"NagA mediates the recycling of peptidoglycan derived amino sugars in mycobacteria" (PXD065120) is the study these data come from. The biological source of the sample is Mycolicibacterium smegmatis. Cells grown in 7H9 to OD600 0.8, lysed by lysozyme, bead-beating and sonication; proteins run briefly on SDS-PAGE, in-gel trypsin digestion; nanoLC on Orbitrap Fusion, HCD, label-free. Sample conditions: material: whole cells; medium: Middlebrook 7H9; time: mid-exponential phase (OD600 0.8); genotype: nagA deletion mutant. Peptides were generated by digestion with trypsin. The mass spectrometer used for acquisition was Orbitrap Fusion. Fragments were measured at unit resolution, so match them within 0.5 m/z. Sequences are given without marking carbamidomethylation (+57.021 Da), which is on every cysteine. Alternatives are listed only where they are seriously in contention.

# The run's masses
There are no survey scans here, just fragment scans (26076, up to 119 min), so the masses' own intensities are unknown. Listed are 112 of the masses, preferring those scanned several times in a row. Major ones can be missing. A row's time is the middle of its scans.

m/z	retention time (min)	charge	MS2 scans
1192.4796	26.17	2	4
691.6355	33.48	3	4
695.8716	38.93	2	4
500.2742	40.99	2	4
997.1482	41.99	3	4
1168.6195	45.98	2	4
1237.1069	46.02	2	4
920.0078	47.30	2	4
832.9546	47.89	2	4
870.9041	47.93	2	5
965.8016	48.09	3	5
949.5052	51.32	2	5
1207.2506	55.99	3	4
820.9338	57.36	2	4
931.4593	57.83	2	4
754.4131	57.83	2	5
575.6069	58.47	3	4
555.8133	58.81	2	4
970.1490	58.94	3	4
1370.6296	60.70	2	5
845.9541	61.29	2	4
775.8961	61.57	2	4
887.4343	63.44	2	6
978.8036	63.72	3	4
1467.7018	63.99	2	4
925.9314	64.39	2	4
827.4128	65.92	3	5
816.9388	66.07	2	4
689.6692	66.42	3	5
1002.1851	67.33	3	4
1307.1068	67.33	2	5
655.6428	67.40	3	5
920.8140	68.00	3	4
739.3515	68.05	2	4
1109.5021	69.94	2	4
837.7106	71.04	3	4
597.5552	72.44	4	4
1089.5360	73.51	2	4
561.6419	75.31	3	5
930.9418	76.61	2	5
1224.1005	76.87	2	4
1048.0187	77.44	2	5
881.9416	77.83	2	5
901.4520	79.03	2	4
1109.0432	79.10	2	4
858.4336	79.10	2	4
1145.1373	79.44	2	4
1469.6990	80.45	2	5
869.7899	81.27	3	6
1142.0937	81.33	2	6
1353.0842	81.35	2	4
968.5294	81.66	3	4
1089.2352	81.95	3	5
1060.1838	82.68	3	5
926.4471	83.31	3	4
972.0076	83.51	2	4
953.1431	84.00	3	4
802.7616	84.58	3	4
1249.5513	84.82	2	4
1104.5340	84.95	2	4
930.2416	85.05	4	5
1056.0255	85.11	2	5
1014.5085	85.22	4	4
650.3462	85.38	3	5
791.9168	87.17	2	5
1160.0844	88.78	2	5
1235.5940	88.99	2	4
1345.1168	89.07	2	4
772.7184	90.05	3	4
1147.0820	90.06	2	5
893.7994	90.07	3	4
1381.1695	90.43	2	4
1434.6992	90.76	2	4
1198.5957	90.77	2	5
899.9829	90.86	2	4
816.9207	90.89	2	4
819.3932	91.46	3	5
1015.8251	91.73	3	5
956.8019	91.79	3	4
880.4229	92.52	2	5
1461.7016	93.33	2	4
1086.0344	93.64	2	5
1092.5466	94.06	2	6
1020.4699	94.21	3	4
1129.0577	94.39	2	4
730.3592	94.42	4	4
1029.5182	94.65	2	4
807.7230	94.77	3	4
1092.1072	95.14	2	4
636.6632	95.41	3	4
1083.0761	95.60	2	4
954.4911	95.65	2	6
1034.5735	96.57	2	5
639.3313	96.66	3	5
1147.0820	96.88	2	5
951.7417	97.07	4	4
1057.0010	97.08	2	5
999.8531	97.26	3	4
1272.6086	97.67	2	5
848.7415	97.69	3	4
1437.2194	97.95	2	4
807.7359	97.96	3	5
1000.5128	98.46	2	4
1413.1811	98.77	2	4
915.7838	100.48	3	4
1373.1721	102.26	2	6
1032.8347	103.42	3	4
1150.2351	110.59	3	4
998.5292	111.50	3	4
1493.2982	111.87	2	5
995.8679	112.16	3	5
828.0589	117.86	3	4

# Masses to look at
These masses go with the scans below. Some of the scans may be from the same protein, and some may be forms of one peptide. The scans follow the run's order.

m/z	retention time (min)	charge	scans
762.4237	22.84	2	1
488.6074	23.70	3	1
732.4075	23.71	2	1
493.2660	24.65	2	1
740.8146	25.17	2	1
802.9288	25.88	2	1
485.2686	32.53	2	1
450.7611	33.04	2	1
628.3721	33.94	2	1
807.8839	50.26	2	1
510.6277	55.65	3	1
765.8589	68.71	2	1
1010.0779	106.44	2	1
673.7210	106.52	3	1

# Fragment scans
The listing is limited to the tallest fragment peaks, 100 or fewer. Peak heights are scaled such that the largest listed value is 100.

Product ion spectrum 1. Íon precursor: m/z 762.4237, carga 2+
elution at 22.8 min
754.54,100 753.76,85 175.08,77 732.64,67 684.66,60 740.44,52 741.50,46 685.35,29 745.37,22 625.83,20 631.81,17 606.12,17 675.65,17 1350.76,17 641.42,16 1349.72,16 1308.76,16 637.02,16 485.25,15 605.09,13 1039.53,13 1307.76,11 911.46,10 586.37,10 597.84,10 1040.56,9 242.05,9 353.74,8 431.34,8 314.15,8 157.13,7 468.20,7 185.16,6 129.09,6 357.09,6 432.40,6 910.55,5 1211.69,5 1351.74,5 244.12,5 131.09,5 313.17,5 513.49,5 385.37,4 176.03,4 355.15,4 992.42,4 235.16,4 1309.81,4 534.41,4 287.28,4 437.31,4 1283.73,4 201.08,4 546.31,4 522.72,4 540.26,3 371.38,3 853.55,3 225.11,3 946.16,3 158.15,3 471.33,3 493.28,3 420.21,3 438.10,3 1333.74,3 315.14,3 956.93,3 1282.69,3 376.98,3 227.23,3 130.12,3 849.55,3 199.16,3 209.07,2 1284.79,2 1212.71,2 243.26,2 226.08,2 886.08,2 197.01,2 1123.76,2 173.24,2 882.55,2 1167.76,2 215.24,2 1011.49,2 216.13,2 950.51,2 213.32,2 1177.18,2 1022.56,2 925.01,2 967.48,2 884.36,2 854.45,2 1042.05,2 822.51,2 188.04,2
Candidate: LAEALQQERPGRR (confident)
Protein: Acetyltransferase, GNAT family (MSMEI_2531, I7G8V0)
Labelled peaks:
p-18^2 753.76
y1 175.08
y10^2 606.12
b12^2 675.65
b12+i 1350.76
y5 641.42
b12 1349.72
y4 485.25
b9 1039.53
b9+i 1040.56
y4-17 468.20
b2 185.16
y2-18 313.17
b9-17 1022.56

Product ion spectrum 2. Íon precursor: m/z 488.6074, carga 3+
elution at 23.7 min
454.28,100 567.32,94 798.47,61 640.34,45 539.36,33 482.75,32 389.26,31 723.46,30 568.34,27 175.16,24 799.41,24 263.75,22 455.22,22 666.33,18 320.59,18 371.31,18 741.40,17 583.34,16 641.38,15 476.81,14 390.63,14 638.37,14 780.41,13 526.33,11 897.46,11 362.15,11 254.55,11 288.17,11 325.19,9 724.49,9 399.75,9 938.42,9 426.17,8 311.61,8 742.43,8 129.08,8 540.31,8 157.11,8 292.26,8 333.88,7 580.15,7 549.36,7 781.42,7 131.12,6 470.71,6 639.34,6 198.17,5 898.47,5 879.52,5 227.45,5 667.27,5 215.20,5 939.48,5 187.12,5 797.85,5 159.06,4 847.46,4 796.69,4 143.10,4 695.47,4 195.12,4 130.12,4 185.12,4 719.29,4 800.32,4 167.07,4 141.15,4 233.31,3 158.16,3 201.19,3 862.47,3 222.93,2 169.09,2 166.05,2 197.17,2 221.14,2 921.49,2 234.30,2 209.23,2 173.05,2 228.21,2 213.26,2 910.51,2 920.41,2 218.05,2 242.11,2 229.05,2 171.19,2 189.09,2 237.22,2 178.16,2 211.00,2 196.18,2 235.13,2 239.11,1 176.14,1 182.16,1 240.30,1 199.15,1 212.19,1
Candidate: RPAEIVGTGGHTIR (confident)
Protein: Acetyltransferase, GNAT family (MSMEI_2531, I7G8V0)
Labelled peaks:
b4 454.28
b5 567.32
y8 798.47
y6 640.34
a5 539.36
p-18^3 482.75
y3 389.26
b7 723.46
b5+i 568.34
y1 175.16
y8+i 799.41
y4^2 263.75
b4+i 455.22
b6 666.33
y6^2 320.59
y7^2 371.31
y7 741.40
y5 583.34
y6+i 641.38
a6 638.37
y8-18 780.41
y4 526.33
y9 897.46
b7^2 or y7-18^2 362.15
y2 288.17
b3 325.19
b7+i 724.49
y8^2 399.75
b10 938.42
y7+i 742.43
a1 129.08
y1-18 157.11
b5-18 549.36
y9+i 898.47
y9-18 879.52
b6+i 667.27
b10+i 939.48
b10-17 921.49

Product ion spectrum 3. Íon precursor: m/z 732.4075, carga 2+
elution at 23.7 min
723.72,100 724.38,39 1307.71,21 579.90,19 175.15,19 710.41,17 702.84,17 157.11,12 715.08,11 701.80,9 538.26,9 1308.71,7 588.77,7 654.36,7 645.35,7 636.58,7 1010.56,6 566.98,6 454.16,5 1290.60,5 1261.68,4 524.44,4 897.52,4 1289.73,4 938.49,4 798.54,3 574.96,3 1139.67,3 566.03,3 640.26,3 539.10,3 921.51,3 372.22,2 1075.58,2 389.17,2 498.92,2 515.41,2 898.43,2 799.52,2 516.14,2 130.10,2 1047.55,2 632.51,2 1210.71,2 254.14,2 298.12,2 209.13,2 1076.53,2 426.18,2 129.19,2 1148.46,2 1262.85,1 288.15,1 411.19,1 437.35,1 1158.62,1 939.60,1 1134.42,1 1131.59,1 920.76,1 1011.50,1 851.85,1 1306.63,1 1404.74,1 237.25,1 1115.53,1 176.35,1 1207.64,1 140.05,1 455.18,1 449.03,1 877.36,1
The same neutral mass as scan 2, in a different charge state and at about the same time. Shared peaks include that scan's b4, b10, y1, y3, y6, y8 and y9.
Candidate: RPAEIVGTGGHTIR (confident)
Protein: Acetyltransferase, GNAT family (MSMEI_2531, I7G8V0)
Labelled peaks:
p-18^2 723.72
y13 1307.71
b12-18^2 579.90
y1 175.15
y1-18 157.11
b11^2 538.26
y13+i 1308.71
b12^2 588.77
y13^2 654.36
y10 1010.56
b4 454.16
y13-17 1290.60
a13 1261.68
y9 897.52
b10 938.49
y8 798.54
y11 1139.67
y6 640.26
b10-17 921.51
y3-17 372.22
b11 1075.58
y3 389.17
y9+i 898.43
y8+i 799.52
b11+i 1076.53
b10+i 939.60
y10+i 1011.50
b4+i 455.18

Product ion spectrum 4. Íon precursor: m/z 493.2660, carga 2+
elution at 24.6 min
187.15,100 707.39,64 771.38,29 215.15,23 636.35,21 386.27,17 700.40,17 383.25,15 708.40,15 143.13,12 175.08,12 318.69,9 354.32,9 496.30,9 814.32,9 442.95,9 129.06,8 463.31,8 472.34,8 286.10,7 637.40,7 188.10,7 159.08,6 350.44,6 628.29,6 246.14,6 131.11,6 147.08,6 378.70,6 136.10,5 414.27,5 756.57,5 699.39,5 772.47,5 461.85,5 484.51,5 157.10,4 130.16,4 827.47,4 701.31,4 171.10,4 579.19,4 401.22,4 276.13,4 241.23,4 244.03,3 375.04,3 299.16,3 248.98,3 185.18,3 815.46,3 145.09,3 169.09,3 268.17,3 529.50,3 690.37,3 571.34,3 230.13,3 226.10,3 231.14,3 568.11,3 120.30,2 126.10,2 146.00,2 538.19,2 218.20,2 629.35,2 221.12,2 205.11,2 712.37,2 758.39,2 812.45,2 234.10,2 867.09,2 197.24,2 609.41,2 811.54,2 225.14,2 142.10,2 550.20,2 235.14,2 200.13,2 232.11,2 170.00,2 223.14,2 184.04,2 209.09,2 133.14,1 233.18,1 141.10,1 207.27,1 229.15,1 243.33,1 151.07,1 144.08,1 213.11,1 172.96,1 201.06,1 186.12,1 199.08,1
Candidate: TLAGM(+15.99)LHAR (confident)
Protein: Acetyltransferase, GNAT family (MSMEI_2531, I7G8V0)
Labelled peaks:
a2 187.15
y7 771.38
b2 215.15
y7^2 386.27
y6 700.40
y3 383.25
y1 175.08
y4 496.30
y8^2 442.95
b3 286.10
y2 246.14
y7+i 772.47
y1-18 157.10
y6+i 701.31
b3-18 268.17

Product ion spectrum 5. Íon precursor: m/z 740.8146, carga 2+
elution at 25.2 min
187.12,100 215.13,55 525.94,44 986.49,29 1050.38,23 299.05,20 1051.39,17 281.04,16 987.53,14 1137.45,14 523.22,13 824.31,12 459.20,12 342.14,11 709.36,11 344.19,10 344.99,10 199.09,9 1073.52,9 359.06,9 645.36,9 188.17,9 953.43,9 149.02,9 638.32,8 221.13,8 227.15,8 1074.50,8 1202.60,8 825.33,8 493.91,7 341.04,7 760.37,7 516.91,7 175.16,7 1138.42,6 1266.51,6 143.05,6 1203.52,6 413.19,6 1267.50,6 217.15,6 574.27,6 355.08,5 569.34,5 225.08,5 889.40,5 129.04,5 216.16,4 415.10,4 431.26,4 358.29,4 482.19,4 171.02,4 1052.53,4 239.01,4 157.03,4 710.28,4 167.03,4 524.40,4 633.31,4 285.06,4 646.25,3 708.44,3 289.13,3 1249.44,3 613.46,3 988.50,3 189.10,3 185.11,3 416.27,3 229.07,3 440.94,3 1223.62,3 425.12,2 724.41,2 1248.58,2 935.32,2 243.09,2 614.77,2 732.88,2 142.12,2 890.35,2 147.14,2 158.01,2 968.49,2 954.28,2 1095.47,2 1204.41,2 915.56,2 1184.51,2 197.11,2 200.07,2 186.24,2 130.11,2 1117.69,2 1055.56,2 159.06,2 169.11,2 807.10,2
Candidate: TLESPEDADSM(+15.99)NR (confident)
Protein: Acetyltransferase, GNAT family (MSMEI_2531, I7G8V0)
Labelled peaks:
a2 187.12
b2 215.13
y9^2 525.94
y9 1050.38
y9+i 1051.39
y10 1137.45
y4 523.22
y7 824.31
y6 709.36
b3 344.19
y8 953.43
y5 638.32
y1 175.16
y10+i 1138.42
y11 1266.51
b4-18 413.19
y11+i 1267.50
y10^2 569.34
b4 431.26
y1-18 157.03
y6+i 710.28
y4+i 524.40
y2 289.13
y11-17 1249.44
y11-18 1248.58
y8-18 935.32
y8+i 954.28
b2-18 197.11

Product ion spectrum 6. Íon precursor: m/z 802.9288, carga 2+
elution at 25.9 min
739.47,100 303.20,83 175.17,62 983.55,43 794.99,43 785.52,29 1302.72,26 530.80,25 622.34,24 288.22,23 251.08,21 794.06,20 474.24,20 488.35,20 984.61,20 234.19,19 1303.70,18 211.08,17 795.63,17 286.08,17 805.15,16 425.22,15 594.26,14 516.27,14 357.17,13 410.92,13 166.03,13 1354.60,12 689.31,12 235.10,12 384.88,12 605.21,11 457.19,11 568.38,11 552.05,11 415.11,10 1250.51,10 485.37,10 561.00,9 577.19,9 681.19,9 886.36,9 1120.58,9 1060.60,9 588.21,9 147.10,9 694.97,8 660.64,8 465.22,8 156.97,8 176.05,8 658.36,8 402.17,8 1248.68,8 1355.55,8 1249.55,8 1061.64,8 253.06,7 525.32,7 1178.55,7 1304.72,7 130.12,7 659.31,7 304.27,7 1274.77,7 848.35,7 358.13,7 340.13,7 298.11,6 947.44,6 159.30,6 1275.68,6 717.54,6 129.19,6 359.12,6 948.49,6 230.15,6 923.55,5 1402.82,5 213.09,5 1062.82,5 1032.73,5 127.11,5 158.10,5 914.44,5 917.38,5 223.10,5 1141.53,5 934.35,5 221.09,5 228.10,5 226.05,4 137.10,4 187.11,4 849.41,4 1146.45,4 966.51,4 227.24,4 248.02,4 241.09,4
Candidate: AREQHPEVLIEQR (confident)
Protein: Acetyltransferase, GNAT family (MSMEI_2531, I7G8V0)
Labelled peaks:
y6-18 739.47
y2 303.20
y1 175.17
y8 983.55
b11 1302.72
b9^2 530.80
b5 622.34
p-18^2 794.06
b8^2 474.24
y8+i 984.61
b11+i 1303.70
b2-17 211.08
y2-17 286.08
a5 594.26
b3 357.17
y11^2 689.31
b5-17 605.21
a4 457.19
b4 485.37
y9^2 561.00
y9 1120.58
b9 1060.60
y5 658.36
y10 1248.68
y10+i 1249.55
b9+i 1061.64
a11 1274.77
b7 848.35
b3-17 340.13
b8 947.44
a12 1402.82
b2 228.10
b7+i 849.41
y8-17 966.51

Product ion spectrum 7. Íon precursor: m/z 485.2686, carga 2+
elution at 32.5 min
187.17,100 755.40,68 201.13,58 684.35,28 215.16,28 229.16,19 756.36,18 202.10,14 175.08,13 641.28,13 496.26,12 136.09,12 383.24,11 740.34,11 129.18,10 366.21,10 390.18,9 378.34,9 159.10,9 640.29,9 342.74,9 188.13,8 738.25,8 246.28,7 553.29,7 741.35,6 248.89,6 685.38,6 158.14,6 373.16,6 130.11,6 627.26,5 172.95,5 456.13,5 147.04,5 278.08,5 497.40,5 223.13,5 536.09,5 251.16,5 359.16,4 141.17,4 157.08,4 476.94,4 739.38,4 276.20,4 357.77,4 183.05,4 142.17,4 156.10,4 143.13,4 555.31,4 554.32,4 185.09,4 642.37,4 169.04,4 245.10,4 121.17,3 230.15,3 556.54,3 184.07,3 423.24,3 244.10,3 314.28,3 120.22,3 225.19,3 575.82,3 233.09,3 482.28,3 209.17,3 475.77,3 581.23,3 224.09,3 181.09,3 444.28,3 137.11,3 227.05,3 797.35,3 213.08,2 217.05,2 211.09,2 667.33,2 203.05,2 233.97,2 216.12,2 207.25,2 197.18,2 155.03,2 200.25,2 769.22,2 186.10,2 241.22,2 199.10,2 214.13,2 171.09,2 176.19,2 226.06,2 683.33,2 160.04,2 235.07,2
Relative to scan 4, this peptide measures about 15.99 Da lighter. Shared peaks include that scan's b2, y1, y3 and y4. Shifted by that mass, divided by the ion's charge: that scan's y6 to 684.35, y7 to 755.40, y7^2 to 378.34.
Candidate: TLAGMLHAR (confident)
Protein: Acetyltransferase, GNAT family (MSMEI_2531, I7G8V0)
Labelled peaks:
a2 187.17
y7 755.40
y6 684.35
b2 215.16
y2-17 229.16
y7+i 756.36
y1 175.08
y4 496.26
y3 383.24
y3-17 366.21
y7^2 378.34
y6^2 342.74
y6+i 685.38
y5 627.26
y4+i 497.40
y1-18 157.08
y6-17 667.33
b2-18 197.18

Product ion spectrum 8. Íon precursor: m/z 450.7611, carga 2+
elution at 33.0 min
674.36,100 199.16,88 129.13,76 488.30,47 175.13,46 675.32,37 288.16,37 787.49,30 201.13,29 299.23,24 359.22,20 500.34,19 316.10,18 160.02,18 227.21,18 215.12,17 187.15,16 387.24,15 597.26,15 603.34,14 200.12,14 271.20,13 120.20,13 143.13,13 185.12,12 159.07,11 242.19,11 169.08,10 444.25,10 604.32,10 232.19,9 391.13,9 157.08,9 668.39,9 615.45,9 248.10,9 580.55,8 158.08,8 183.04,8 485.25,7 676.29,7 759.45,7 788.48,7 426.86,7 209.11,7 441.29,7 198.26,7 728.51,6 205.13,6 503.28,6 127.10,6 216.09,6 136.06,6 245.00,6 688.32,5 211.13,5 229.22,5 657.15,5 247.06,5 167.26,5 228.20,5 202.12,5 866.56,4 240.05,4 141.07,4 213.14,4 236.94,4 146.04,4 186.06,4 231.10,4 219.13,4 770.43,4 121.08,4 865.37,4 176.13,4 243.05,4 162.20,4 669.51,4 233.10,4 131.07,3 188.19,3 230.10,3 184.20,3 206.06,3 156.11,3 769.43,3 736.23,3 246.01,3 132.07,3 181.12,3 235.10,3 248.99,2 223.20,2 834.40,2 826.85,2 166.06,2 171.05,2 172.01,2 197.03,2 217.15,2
Candidate: IIADEAIR (confident)
Protein: Acetyltransferase, GNAT family (MSMEI_2531, I7G8V0)
Labelled peaks:
y6 674.36
a2 199.16
y4 488.30
y1 175.13
y6+i 675.32
y2 288.16
y7 787.49
y3 359.22
b2 227.21
y5 603.34
y2-17 271.20
y1-18 157.08
y7+i 788.48
b2-18 209.11
y7-17 770.43
y7-18 769.43

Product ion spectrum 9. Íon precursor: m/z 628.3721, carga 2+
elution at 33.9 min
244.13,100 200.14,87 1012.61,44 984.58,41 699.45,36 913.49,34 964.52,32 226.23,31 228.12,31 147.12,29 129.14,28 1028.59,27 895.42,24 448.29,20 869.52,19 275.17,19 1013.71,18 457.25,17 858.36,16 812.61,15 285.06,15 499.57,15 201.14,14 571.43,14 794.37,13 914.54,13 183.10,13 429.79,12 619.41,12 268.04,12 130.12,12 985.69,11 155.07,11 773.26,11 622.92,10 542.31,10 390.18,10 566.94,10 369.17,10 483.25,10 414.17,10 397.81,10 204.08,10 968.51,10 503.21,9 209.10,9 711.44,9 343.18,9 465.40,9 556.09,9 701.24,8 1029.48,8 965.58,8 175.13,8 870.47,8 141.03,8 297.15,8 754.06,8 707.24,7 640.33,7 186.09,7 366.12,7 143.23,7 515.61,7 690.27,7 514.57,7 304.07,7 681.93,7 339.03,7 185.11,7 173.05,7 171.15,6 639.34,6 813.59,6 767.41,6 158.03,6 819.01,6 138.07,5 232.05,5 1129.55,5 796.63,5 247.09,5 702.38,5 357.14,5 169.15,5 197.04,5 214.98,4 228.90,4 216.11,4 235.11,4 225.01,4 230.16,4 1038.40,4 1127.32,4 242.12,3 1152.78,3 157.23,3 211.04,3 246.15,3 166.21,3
Candidate: RIVSDAGITVPK (confident)
Protein: Acetyltransferase, GNAT family (MSMEI_2531, I7G8V0)
Labelled peaks:
y2 244.13
b10 1012.61
b7 699.45
b9 913.49
y2-18 226.23
y1 147.12
a1 or y1-18 129.14
b9-18 895.42
y9-18 869.52
b10+i 1013.71
b8 812.61
b5 571.43
b8-18 794.37
b9+i 914.54
p-18^2 619.41
b3 369.17
y10-18 968.51
y3 343.18
b8+i 813.59
a2 242.12

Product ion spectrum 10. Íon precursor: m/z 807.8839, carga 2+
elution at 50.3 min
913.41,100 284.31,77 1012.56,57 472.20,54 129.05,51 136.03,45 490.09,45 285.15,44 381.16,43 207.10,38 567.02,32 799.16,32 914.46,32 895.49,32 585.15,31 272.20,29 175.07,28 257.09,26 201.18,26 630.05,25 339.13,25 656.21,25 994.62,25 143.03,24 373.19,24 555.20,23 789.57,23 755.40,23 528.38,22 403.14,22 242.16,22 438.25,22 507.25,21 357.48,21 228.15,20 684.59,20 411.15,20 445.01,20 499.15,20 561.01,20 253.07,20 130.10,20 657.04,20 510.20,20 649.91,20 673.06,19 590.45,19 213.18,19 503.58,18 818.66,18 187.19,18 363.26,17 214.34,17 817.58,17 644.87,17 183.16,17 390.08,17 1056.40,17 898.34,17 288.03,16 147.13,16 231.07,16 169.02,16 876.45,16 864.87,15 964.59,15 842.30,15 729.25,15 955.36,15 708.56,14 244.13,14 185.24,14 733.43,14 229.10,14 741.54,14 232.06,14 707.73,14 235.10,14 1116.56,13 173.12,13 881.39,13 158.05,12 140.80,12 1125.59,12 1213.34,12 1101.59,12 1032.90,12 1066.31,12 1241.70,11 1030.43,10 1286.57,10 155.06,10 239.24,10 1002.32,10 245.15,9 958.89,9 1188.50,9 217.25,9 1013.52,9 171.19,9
Candidate: DDDGSIVGTVTGVDHK (confident)
Protein: Acetyltransferase, GNAT family (MSMEI_2531, I7G8V0)
Labelled peaks:
y9 913.41
y2 284.31
y10 1012.56
b5-18 472.20
y1-18 129.05
b5 490.09
y3-18 381.16
p-18^2 799.16
y9+i 914.46
b6-18 585.15
y6 656.21
y5 555.20
y7 755.40
b4 403.14
y1 147.13
b2 231.07
b9-18 842.30
y11 1125.59
y10+i 1013.52

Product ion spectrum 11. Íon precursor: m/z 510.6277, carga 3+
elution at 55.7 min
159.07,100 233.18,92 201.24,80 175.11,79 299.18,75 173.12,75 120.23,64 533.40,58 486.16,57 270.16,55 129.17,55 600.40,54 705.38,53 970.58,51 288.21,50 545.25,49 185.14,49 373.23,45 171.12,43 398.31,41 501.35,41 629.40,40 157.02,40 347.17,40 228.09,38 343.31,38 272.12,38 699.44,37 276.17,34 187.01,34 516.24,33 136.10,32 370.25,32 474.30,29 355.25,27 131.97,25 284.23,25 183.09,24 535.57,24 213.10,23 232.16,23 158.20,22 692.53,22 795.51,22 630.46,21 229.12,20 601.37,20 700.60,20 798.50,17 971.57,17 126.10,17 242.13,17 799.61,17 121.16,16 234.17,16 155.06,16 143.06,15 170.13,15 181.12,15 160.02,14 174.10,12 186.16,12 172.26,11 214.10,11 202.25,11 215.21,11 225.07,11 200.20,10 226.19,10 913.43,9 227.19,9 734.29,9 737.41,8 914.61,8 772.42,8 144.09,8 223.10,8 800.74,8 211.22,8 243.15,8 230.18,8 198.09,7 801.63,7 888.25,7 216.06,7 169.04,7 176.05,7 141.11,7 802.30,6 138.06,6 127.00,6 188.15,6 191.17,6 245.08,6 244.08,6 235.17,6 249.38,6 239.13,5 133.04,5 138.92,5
Candidate: FLAEVGDVVVKPTR (confident)
Protein: Acetyltransferase, GNAT family (MSMEI_2531, I7G8V0)
Labelled peaks:
a2 233.18
y1 175.11
F immonium 120.23
y9^2 486.16
y5 600.40
y9 970.58
y3 373.23
y4 501.35
y6 699.44
y2 276.17
y3-18 355.25
y10^2 535.57
y5+i 601.37
y6+i 700.60
y7 798.50
y9+i 971.57

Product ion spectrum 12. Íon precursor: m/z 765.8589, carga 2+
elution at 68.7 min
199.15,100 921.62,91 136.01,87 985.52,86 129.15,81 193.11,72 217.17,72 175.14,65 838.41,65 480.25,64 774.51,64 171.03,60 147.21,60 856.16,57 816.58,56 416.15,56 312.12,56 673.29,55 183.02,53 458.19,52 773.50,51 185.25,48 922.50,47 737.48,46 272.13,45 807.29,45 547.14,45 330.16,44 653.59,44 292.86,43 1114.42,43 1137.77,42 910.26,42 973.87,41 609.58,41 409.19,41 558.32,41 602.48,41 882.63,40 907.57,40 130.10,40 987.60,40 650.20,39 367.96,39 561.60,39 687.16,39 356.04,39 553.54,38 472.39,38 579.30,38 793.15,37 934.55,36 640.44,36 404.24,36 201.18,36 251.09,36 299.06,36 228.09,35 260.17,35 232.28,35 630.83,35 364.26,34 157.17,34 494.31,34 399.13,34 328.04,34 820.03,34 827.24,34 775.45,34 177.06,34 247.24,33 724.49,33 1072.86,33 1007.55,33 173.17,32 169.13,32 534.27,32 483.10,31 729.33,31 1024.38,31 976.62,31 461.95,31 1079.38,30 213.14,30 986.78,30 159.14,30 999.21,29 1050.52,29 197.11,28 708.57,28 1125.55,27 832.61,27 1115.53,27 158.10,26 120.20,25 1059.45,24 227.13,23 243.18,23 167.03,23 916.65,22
Candidate: ESLSEFTSAVAM(+15.99)SR (confident)
Protein: Acetyltransferase, GNAT family (MSMEI_2531, I7G8V0)
Labelled peaks:
y9 985.52
b2 217.17
y1 175.14
y8 838.41
y4 480.25
y7 737.48
b3 330.16
y10 1114.42
y3 409.19
y5 579.30
y1-18 157.17
y10+i 1115.53
F immonium 120.20

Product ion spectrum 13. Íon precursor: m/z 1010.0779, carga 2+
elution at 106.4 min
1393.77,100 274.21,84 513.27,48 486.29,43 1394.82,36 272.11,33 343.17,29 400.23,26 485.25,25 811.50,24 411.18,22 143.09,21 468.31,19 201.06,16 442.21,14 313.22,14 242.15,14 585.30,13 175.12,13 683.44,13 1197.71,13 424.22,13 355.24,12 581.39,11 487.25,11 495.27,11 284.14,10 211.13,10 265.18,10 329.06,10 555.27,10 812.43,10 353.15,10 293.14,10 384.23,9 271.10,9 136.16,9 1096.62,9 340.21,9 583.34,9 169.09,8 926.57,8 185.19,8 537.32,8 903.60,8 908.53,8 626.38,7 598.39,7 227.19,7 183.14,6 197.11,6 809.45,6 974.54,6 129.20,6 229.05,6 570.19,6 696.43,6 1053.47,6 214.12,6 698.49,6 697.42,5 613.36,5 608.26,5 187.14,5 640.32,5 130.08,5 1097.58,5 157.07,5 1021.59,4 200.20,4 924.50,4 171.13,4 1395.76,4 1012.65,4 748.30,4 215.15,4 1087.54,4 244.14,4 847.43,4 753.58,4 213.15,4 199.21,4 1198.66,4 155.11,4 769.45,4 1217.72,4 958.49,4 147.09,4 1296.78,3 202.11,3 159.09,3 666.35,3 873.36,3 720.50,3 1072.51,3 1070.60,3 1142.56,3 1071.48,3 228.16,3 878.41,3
Candidate: AAEAIGIPVTGIDLLVPDVR (confident)
Protein: Acetyltransferase, GNAT family (MSMEI_2531, I7G8V0)
Labelled peaks:
y13 1393.77
y2 274.21
b6 513.27
y4 486.29
y13+i 1394.82
b3 272.11
b4 343.17
a6 485.25
y7 811.50
b2 143.09
y4-18 468.31
y5 585.30
y1 175.12
y11 1197.71
y4+i 487.25
b6-18 495.27
y7+i 812.43
y10 1096.62
y8 926.57
y8-18 908.53
b7 626.38
a7 598.39
y19^2 974.54
y6 698.49
b7-18 608.26
y10+i 1097.58
y1-18 157.07
y9-18 1021.59
a3 244.14
y11+i 1198.66
y12 1296.78

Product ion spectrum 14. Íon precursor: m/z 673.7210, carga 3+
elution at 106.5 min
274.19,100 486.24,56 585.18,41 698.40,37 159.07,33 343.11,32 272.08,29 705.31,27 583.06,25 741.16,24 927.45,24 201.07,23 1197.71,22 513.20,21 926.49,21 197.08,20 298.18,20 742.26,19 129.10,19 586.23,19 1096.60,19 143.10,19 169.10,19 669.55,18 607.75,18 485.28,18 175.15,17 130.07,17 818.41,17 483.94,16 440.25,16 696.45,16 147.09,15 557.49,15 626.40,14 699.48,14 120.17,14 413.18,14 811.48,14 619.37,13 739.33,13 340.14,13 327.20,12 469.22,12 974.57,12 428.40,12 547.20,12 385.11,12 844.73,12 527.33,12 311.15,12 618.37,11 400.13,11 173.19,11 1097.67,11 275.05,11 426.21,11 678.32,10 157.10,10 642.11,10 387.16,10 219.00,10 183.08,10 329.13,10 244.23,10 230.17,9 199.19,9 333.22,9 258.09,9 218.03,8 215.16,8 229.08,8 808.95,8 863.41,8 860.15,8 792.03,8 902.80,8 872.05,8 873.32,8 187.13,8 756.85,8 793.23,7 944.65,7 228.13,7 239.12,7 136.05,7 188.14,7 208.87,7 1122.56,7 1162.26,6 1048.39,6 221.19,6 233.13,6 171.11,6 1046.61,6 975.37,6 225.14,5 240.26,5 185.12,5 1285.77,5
The same neutral mass as scan 13, in a different charge state and at about the same time. Shared peaks include scan 13's y4, y5, y6, y7, y8, y10, y11 and y19^2.
Candidate: AAEAIGIPVTGIDLLVPDVR (confident)
Protein: Acetyltransferase, GNAT family (MSMEI_2531, I7G8V0)
Labelled peaks:
y2 274.19
y4 486.24
y5 585.18
y6 698.40
b4 343.11
b3 272.08
y11 1197.71
b6 513.20
y8 926.49
y5+i 586.23
y10 1096.60
b2 143.10
a6 485.28
y1 175.15
b7 626.40
y6+i 699.48
y7 811.48
y4-17 469.22
y19^2 974.57
b12^2 547.20
y10+i 1097.67
y1-18 157.10
b18^2 873.32

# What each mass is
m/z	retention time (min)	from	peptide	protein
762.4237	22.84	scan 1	LAEALQQERPGRR	Acetyltransferase, GNAT family (I7G8V0)
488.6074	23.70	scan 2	RPAEIVGTGGHTIR	Acetyltransferase, GNAT family (I7G8V0)
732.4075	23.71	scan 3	RPAEIVGTGGHTIR	Acetyltransferase, GNAT family (I7G8V0)
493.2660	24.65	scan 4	TLAGM(+15.99)LHAR	Acetyltransferase, GNAT family (I7G8V0)
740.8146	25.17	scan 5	TLESPEDADSM(+15.99)NR	Acetyltransferase, GNAT family (I7G8V0)
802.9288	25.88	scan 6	AREQHPEVLIEQR	Acetyltransferase, GNAT family (I7G8V0)
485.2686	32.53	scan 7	TLAGMLHAR	Acetyltransferase, GNAT family (I7G8V0)
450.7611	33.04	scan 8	IIADEAIR	Acetyltransferase, GNAT family (I7G8V0)
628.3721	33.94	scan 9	RIVSDAGITVPK	Acetyltransferase, GNAT family (I7G8V0)
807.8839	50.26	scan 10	DDDGSIVGTVTGVDHK	Acetyltransferase, GNAT family (I7G8V0)
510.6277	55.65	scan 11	FLAEVGDVVVKPTR	Acetyltransferase, GNAT family (I7G8V0)
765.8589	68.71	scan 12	ESLSEFTSAVAM(+15.99)SR	Acetyltransferase, GNAT family (I7G8V0)
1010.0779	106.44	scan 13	AAEAIGIPVTGIDLLVPDVR	Acetyltransferase, GNAT family (I7G8V0)
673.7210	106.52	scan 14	AAEAIGIPVTGIDLLVPDVR	Acetyltransferase, GNAT family (I7G8V0)

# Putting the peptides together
- Scans 1, 2, 3, 4, 5, 6, 7, 8, 9, 10, 11, 12, 13 and 14: 11 peptides of Acetyltransferase, GNAT family (MSMEI_2531, I7G8V0). These scans cover residues 85-97, 145-157, 190-205, 238-246, 306-313, 341-354, 363-374, 387-400, 424-436, 458-471 and 550-569 of its 621 residues.